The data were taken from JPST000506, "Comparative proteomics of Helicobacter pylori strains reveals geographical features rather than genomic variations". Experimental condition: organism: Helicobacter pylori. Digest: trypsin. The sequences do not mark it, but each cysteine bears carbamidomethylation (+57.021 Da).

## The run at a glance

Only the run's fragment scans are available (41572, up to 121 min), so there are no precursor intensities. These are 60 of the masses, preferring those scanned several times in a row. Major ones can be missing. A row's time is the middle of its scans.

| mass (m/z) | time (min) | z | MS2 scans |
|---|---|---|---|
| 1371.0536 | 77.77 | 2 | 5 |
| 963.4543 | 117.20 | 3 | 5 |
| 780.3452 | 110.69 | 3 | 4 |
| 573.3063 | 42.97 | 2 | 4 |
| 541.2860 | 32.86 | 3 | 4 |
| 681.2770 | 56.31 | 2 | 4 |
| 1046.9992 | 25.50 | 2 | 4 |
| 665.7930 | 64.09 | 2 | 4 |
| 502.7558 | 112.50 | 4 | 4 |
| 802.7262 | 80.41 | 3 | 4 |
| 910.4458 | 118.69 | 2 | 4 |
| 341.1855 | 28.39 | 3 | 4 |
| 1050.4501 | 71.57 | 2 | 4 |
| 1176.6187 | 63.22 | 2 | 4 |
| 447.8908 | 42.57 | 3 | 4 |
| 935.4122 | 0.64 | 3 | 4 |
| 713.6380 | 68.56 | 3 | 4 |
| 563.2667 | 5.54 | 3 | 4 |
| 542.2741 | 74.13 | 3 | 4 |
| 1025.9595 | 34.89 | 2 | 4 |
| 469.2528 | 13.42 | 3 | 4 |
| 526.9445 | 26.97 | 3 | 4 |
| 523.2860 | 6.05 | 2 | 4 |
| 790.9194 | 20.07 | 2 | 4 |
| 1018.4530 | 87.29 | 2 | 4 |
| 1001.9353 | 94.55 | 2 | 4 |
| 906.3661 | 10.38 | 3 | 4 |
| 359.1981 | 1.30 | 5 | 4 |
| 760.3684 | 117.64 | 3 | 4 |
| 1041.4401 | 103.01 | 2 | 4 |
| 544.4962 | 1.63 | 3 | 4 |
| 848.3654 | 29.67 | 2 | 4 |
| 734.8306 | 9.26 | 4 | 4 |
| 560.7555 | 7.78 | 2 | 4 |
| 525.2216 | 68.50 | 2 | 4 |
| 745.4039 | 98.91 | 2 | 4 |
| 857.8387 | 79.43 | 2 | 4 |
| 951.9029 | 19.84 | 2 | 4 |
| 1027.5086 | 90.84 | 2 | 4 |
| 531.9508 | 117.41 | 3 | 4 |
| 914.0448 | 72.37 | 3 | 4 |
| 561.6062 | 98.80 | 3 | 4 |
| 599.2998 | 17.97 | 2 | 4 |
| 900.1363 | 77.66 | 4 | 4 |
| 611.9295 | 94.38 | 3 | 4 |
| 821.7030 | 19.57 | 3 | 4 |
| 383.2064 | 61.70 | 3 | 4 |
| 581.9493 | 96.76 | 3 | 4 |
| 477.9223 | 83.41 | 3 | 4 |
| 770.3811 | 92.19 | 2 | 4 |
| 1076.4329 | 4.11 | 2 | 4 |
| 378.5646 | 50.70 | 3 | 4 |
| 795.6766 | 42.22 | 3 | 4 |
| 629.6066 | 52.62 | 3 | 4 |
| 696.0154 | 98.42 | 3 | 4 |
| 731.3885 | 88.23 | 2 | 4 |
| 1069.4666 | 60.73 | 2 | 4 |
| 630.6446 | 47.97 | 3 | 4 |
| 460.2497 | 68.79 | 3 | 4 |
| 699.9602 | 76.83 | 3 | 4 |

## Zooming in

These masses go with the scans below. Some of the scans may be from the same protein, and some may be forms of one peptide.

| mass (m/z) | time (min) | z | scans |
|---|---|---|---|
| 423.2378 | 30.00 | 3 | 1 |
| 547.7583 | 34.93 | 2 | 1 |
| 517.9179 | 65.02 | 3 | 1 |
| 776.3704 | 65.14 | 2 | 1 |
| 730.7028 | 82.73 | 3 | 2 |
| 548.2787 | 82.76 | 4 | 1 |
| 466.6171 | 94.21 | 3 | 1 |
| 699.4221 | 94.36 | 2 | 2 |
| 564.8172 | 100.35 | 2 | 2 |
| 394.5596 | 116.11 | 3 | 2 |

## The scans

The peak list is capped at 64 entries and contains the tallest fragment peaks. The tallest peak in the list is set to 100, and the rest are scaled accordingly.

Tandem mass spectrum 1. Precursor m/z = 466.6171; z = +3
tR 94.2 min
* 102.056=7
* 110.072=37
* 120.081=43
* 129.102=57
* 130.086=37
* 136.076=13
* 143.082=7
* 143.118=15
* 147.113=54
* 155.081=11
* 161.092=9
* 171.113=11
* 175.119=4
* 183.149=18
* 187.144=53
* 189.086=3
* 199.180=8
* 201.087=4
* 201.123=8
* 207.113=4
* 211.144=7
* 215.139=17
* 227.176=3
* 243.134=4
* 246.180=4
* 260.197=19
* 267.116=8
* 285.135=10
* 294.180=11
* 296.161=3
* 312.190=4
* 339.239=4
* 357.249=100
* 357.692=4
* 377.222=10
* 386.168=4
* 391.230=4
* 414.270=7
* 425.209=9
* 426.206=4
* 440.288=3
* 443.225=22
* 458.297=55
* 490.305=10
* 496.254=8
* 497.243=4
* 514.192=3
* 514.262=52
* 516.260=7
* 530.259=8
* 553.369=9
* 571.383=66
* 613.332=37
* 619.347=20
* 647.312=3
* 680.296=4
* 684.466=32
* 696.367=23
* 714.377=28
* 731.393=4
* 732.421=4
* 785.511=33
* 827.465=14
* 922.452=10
Proposed peptides:
#1 KGQEAVTIITPLK (confidence 0.99)
Interpreted peaks: 147.113 is y1, 260.197 is y2, 357.249 is y3, 458.297 is y4, 571.383 is y5, 684.466 is y6, 785.511 is y7, 443.225 is b4, 514.262 is b5, 613.332 is b6, 714.377 is b7, 357.692 is b7^2, 827.465 is b8, 129.102 is y1-H2O, 130.086 is y1-NH3, 339.239 is y3-H2O, 440.288 is y4-H2O, 553.369 is y5-H2O, 425.209 is b4-H2O, 496.254 is b5-H2O, 696.367 is b7-H2O, 143.118 is int AV-CO, 171.113 is int AV, 183.149 is int PL-CO, 187.144 is int TI-CO, 199.180 is int II-CO, 201.087 is int EA, 201.123 is int VT, 211.144 is int PL, 215.139 is int TI, 227.176 is int II, 294.180 is int ITP-H2O, 312.190 is int ITP, 386.168 is int GQEA, 102.056 is imm(E)

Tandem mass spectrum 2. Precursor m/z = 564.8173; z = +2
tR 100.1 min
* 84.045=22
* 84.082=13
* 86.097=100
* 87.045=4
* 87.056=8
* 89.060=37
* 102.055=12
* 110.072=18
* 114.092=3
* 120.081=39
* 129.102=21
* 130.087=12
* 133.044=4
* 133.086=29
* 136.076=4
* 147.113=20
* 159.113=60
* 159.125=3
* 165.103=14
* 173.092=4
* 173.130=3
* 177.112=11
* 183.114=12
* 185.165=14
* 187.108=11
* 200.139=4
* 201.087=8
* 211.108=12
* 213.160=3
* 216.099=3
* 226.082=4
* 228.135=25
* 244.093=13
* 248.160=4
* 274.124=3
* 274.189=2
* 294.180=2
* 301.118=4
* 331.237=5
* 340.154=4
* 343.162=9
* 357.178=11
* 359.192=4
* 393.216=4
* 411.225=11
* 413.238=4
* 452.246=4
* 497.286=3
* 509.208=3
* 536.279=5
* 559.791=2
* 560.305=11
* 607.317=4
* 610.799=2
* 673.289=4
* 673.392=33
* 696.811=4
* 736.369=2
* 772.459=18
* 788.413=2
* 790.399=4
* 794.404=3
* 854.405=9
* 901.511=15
Proposed peptides:
#1 INEVLNDALK (confidence 0.99)
Interpreted peaks: 147.113 is y1, 331.237 is y3, 560.305 is y5, 673.392 is y6, 772.459 is y7, 901.511 is y8, 228.135 is b2, 357.178 is b3, 129.102 is y1-H2O, 130.087 is y1-NH3, 211.108 is b2-NH3, 340.154 is b3-NH3, 200.139 is a2, 301.118 is int NDA, 343.162 is int NEV, 84.045 is imm(E-H2O), 84.082 is imm(K-NH3), 86.097 is imm(L/I), 87.056 is imm(N), 102.055 is imm(E)

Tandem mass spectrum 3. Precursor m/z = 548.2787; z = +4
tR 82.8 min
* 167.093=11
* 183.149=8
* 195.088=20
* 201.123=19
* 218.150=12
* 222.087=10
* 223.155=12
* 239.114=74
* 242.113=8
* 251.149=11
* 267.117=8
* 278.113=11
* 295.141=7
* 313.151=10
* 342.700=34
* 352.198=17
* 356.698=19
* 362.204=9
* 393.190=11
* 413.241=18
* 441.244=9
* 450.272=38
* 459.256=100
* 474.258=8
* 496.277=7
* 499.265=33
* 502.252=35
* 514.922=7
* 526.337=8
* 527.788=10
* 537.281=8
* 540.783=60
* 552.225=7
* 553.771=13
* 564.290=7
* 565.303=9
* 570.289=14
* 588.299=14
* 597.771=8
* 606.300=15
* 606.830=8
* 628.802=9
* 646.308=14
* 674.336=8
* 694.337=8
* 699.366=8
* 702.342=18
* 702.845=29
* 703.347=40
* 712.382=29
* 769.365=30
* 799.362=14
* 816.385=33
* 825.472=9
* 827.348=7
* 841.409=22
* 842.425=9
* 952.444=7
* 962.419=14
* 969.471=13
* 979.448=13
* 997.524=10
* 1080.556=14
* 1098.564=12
Proposed peptides:
#1 HINHPIIGDTLYNNEPGSAK (confidence 0.99)
Interpreted peaks: 218.150 is y2, 362.204 is y4, 459.256 is y5, 588.299 is y6, 702.342 is y7, 816.385 is y8, 979.448 is y9, 251.149 is b2, 502.252 is b4, 712.382 is b6, 356.698 is b6^2, 825.472 is b7, 413.241 is b7^2, 997.524 is b9, 499.265 is b9^2, 1098.564 is b10, 201.123 is y2-NH3, 441.244 is y5-H2O, 570.289 is y6-H2O, 799.362 is y8-NH3, 962.419 is y9-NH3, 1080.556 is b10-H2O, 540.783 is b10-H2O^2, 223.155 is a2, 474.258 is a4, 242.113 is int PGS, 278.113 is int YN, 313.151 is int PGSA, 496.277 is int PIIGD
Likely co-fragmented peptide: THIGQHQEFDFGVK (3+, m/z 548.27): 239.114 is b2, 352.198 is b3, 450.272 is y4, 537.281 is b5, 565.303 is y5, 674.336 is b6, 841.409 is y7, 969.471 is y8

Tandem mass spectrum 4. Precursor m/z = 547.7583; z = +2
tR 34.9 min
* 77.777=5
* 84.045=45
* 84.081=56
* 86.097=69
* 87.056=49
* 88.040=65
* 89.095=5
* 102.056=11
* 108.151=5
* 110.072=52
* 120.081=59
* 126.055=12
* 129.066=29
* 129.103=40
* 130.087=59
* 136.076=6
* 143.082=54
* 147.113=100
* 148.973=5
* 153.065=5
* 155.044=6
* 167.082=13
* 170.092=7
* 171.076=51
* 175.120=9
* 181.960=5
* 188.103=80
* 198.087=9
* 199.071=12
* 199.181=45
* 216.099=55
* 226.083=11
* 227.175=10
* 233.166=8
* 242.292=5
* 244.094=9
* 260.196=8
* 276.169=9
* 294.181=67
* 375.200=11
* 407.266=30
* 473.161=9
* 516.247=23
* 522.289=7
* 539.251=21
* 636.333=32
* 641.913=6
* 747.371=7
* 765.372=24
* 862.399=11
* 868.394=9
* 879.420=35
Proposed peptides:
#1 NTNENDLFK (confidence 0.99)
Interpreted peaks: 147.113 is y1, 294.181 is y2, 407.266 is y3, 522.289 is y4, 636.333 is y5, 765.372 is y6, 879.420 is y7, 216.099 is b2, 129.103 is y1-H2O, 130.087 is y1-NH3, 276.169 is y2-H2O, 747.371 is y6-H2O, 862.399 is y7-NH3, 198.087 is b2-H2O, 199.071 is b2-NH3, 87.056 is a1, 188.103 is a2, 539.251 is prec-NH3^2, 226.083 is int NE-H2O, 244.094 is int NE, 473.161 is int NEND, 84.045 is imm(E-H2O), 84.081 is imm(K-NH3), 86.097 is imm(L/I), 88.040 is imm(D), 102.056 is imm(E), 120.081 is imm(F)

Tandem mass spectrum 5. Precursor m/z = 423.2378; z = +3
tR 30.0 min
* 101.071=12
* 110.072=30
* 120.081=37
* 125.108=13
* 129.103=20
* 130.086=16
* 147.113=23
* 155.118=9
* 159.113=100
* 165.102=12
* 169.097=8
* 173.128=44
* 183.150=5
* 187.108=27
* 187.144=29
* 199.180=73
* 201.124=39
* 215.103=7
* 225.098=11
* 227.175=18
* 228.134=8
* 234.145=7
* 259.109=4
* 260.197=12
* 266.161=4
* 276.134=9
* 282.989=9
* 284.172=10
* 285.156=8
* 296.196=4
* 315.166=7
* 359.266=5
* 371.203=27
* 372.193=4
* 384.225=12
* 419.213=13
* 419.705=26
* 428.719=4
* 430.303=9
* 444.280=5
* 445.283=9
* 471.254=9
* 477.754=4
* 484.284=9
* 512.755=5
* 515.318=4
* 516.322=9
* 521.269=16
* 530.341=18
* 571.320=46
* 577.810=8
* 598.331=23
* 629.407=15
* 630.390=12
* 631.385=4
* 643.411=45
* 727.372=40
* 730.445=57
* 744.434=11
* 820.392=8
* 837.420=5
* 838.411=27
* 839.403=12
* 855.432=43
Proposed peptides:
#1 ILSVQENISHK (confidence 0.65)
#2 LLSVQENISHK (confidence 0.35)
These differ only by I and L, which have the same mass.
Interpreted peaks, assuming the first: 147.113 is y1, 284.172 is y2, 371.203 is y3, 484.284 is y4, 598.331 is y5, 727.372 is y6, 855.432 is y7, 477.754 is y8^2, 521.269 is y9^2, 577.810 is y10^2, 227.175 is b2, 129.103 is y1-H2O, 130.086 is y1-NH3, 266.161 is y2-H2O, 837.420 is y7-H2O, 838.411 is y7-NH3, 419.213 is y7-H2O^2, 419.705 is y7-NH3^2, 512.755 is y9-NH3^2, 296.196 is b3-H2O, 199.180 is a2, 315.166 is int SVQ, 101.071 is imm(Q), 110.072 is imm(H)

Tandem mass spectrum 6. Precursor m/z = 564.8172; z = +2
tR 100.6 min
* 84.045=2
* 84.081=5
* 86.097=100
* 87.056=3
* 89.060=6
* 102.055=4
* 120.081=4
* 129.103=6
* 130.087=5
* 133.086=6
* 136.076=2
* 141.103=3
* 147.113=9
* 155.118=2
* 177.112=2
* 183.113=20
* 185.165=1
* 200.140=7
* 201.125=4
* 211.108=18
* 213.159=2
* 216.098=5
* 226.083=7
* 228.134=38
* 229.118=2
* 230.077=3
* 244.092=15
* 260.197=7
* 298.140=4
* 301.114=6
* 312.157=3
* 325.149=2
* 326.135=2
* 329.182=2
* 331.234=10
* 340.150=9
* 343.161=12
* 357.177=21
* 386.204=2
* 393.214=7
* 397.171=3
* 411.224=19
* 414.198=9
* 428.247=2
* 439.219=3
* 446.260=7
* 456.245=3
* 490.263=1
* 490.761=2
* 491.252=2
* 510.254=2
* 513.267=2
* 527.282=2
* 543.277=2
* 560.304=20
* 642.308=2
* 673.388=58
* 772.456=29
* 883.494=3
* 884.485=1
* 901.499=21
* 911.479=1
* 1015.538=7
Same precursor as scan 2. Recurring here: that scan's b2, b3, y1, y3, y5, y6, y7 and y8.
Proposed peptides:
#1 INEVLNDALK (confidence 0.99)
Interpreted peaks: 147.113 is y1, 260.197 is y2, 331.234 is y3, 446.260 is y4, 560.304 is y5, 673.388 is y6, 772.456 is y7, 901.499 is y8, 1015.538 is y9, 228.134 is b2, 357.177 is b3, 456.245 is b4, 129.103 is y1-H2O, 130.087 is y1-NH3, 428.247 is y4-H2O, 543.277 is y5-NH3, 883.494 is y8-H2O, 211.108 is b2-NH3, 340.150 is b3-NH3, 439.219 is b4-NH3, 200.140 is a2, 329.182 is a3, 185.165 is int VL-CO, 201.125 is int EV-CO, 213.159 is int VL, 216.098 is int NE-CO, 226.083 is int NE-H2O, 229.118 is int EV, 230.077 is int ND, 244.092 is int NE, 301.114 is int NDA, 325.149 is int NEV-H2O, 343.161 is int NEV, 414.198 is int LNDA, 84.045 is imm(E-H2O), 84.081 is imm(K-NH3), 86.097 is imm(L/I), 87.056 is imm(N), 102.055 is imm(E)

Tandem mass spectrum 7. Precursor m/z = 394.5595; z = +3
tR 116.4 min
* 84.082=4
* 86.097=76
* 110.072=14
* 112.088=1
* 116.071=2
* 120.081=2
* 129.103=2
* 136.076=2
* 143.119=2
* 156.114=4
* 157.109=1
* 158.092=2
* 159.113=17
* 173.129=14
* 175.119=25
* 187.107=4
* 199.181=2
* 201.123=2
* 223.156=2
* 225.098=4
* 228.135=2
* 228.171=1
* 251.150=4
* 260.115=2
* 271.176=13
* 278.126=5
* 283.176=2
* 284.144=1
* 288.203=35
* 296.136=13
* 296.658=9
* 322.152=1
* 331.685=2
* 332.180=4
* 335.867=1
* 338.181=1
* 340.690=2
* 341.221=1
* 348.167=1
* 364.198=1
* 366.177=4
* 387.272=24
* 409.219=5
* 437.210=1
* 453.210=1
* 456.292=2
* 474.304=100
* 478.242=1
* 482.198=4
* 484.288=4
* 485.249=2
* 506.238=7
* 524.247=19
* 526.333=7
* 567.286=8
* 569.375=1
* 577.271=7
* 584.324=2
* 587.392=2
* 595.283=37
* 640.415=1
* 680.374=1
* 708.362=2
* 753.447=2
Proposed peptides:
#1 ASHIDALSVLR (confidence 0.99)
Interpreted peaks: 175.119 is y1, 288.203 is y2, 387.272 is y3, 474.304 is y4, 587.392 is y5, 296.136 is b3, 409.219 is b4, 524.247 is b5, 595.283 is b6, 708.362 is b7, 157.109 is y1-H2O, 158.092 is y1-NH3, 271.176 is y2-NH3, 456.292 is y4-H2O, 569.375 is y5-H2O, 640.415 is y6-H2O, 278.126 is b3-H2O, 506.238 is b5-H2O, 577.271 is b6-H2O, 567.286 is a6, 680.374 is a7, 159.113 is int SV-CO, 173.129 is int LS-CO, 187.107 is int SV, 201.123 is int LS, 223.156 is int HI-CO, 225.098 is int SH, 251.150 is int HI, 338.181 is int SHI, 366.177 is int HID, 453.210 is int SHID, 86.097 is imm(L/I), 110.072 is imm(H), 112.088 is imm(R-NH3)

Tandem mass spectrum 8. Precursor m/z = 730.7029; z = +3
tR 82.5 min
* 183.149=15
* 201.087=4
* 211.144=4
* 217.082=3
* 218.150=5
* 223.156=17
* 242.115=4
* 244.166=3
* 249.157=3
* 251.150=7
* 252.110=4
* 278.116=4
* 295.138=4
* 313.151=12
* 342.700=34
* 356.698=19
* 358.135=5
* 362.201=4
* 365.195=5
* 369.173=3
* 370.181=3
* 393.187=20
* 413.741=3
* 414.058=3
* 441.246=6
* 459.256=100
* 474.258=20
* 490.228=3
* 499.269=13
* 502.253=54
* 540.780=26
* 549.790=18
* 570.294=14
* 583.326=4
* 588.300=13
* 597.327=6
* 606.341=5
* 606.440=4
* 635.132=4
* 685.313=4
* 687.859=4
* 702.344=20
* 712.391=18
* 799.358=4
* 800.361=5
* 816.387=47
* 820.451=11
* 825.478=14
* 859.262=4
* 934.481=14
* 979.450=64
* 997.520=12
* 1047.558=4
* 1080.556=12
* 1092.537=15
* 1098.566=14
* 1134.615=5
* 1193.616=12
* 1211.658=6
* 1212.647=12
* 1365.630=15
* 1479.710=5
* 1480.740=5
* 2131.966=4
The same neutral mass as scan 3, at another charge and at about the same time. The peaks in common include that scan's b10, y2, y4, y5, y6, y7, y8 and y9.
Proposed peptides:
#1 HINHPIIGDTLYNNEPGSAK (confidence 0.99)
Interpreted peaks: 218.150 is y2, 362.201 is y4, 459.256 is y5, 588.300 is y6, 702.344 is y7, 816.387 is y8, 979.450 is y9, 490.228 is y9^2, 1092.537 is y10, 1365.630 is y13, 251.150 is b2, 365.195 is b3, 502.253 is b4, 712.391 is b6, 356.698 is b6^2, 825.478 is b7, 997.520 is b9, 499.269 is b9^2, 1098.566 is b10, 549.790 is b10^2, 1211.658 is b11, 687.859 is b12^2, 441.246 is y5-H2O, 570.294 is y6-H2O, 685.313 is y7-NH3, 799.358 is y8-NH3, 1080.556 is b10-H2O, 540.780 is b10-H2O^2, 597.327 is b11-H2O^2, 223.156 is a2, 474.258 is a4, 183.149 is int PI-CO, 211.144 is int PI, 217.082 is int DT, 242.115 is int PGS, 252.110 is int NH, 278.116 is int YN, 313.151 is int PGSA, 358.135 is int NNE

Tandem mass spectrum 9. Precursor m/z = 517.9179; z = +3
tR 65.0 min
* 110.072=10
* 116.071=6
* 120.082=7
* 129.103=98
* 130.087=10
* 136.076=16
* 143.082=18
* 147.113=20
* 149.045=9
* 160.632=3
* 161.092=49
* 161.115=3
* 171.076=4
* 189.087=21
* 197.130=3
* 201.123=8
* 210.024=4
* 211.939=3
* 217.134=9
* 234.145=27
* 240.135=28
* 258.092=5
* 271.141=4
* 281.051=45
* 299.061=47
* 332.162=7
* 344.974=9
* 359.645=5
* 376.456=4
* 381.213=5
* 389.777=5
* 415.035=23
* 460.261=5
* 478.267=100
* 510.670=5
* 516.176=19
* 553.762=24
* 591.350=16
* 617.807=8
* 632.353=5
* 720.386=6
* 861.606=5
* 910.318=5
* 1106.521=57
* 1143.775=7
Proposed peptides:
#1 TSEKPCEEIPFSK (confidence 0.99)
Interpreted peaks: 147.113 is y1, 234.145 is y2, 381.213 is y3, 478.267 is y4, 591.350 is y5, 720.386 is y6, 1106.521 is y9, 553.762 is y9^2, 617.807 is y10^2, 189.087 is b2, 129.103 is y1-H2O, 130.087 is y1-NH3, 171.076 is b2-H2O, 161.092 is a2, 258.092 is int PC, 332.162 is int PFS, 516.176 is int PCEE, 120.082 is imm(F)

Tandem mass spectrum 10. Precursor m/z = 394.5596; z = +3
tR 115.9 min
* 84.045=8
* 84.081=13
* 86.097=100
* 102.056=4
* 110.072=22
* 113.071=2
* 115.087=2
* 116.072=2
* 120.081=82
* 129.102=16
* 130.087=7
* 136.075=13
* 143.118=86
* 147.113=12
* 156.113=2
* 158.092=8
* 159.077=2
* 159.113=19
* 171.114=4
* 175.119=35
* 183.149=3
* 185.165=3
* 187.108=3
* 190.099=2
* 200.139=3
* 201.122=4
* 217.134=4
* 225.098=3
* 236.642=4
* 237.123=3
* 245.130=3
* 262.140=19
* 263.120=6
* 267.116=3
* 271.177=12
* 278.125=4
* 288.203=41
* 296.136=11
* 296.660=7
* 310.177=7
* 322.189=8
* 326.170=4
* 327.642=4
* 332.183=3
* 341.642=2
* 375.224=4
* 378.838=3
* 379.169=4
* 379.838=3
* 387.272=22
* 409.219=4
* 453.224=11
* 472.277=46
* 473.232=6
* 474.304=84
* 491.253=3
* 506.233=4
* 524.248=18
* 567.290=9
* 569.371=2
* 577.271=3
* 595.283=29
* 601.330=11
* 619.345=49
Same precursor as scan 7. Shared peaks include that scan's b3, b4, b5, b6, y1, y2, y3 and y4.
Proposed peptides:
#1 ASHIDALSVLR (confidence 0.99)
Interpreted peaks: 175.119 is y1, 288.203 is y2, 387.272 is y3, 474.304 is y4, 159.077 is b2, 296.136 is b3, 409.219 is b4, 524.248 is b5, 595.283 is b6, 158.092 is y1-NH3, 271.177 is y2-NH3, 278.125 is b3-H2O, 506.233 is b5-H2O, 577.271 is b6-H2O, 567.290 is a6, 159.113 is int SV-CO, 187.108 is int SV, 201.122 is int LS, 225.098 is int SH, 86.097 is imm(L/I), 110.072 is imm(H)

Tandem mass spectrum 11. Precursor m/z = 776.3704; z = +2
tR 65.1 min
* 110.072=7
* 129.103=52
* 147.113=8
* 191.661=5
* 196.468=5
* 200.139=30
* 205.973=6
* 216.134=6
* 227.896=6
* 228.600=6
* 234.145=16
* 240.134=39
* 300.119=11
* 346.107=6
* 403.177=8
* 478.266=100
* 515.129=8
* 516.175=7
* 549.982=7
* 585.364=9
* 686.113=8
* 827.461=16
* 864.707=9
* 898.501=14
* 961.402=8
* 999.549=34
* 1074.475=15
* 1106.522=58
The same neutral mass as scan 9, in a different charge state and at about the same time. Recurring here: that scan's y1, y2, y4 and y9.
Proposed peptides:
#1 TSEKPCEEIPFSK (confidence 0.90)
Interpreted peaks: 147.113 is y1, 234.145 is y2, 478.266 is y4, 1106.522 is y9, 961.402 is b8, 1074.475 is b9, 129.103 is y1-H2O, 216.134 is y2-H2O, 300.119 is b3-H2O, 516.175 is int PCEE

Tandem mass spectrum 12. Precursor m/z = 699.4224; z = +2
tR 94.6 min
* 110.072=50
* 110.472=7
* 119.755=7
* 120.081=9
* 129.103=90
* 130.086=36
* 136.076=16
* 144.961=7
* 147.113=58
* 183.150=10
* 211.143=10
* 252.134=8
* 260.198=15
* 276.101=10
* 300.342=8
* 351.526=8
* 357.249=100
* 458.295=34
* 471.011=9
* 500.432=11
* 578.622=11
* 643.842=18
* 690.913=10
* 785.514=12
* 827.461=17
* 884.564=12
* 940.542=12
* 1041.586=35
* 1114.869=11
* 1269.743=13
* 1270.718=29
Same neutral mass as scan 1, in a different charge state and at about the same time. Shared peaks include that scan's b8, y1, y2, y3, y4 and y7.
Proposed peptides:
#1 KGQEAVTIITPLK (confidence 0.99)
Interpreted peaks: 147.113 is y1, 260.198 is y2, 357.249 is y3, 458.295 is y4, 785.514 is y7, 1269.743 is y12, 827.461 is b8, 940.542 is b9, 1041.586 is b10, 129.103 is y1-H2O, 130.086 is y1-NH3, 690.913 is prec-NH3^2, 183.150 is int PL-CO, 211.143 is int PL

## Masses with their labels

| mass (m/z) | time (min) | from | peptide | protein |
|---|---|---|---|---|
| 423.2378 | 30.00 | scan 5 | ILSVQENISHK (I or L uncertain) | RNA pseudouridylate synthase (A0ABD7CCZ5) (or a close relative) |
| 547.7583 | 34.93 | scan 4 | NTNENDLFK | ABC transporter permease (A0AAE7TSF0) |
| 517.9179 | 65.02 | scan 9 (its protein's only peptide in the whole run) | TSEKPCEEIPFSK | Dihydroneopterin aldolase (A0A1Q9J9J7) (rests on one peptide) |
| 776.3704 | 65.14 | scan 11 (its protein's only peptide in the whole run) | TSEKPCEEIPFSK | Dihydroneopterin aldolase (A0A1Q9J9J7) (rests on one peptide) |
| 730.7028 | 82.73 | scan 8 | HINHPIIGDTLYNNEPGSAK | RNA pseudouridylate synthase (A0ABD7CCZ5) |
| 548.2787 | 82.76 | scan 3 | HINHPIIGDTLYNNEPGSAK | RNA pseudouridylate synthase (A0ABD7CCZ5) |
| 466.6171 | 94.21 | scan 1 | KGQEAVTIITPLK | RNA pseudouridylate synthase (A0ABD7CCZ5) (or a close relative) |
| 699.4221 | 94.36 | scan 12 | KGQEAVTIITPLK | RNA pseudouridylate synthase (A0ABD7CCZ5) (or a close relative) |
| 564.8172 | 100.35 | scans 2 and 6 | INEVLNDALK | ABC transporter permease (A0AAE7TSF0) |
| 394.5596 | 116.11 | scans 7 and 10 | ASHIDALSVLR | ABC transporter permease (A0AAE7TSF0) |

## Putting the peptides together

- Scans 1, 3, 5, 8 and 12: 3 peptides of RNA pseudouridylate synthase (HGK51_04665, A0ABD7CCZ5). These scans cover residues 7-17, 159-171 and 197-216 of its 242 residues. 2 of the peptides could also come from a close relative.
- Scans 2, 4, 6, 7 and 10: 3 peptides of ABC transporter permease (HG562_03000, A0AAE7TSF0). These scans cover residues 126-144 and 398-408 of its 410 residues.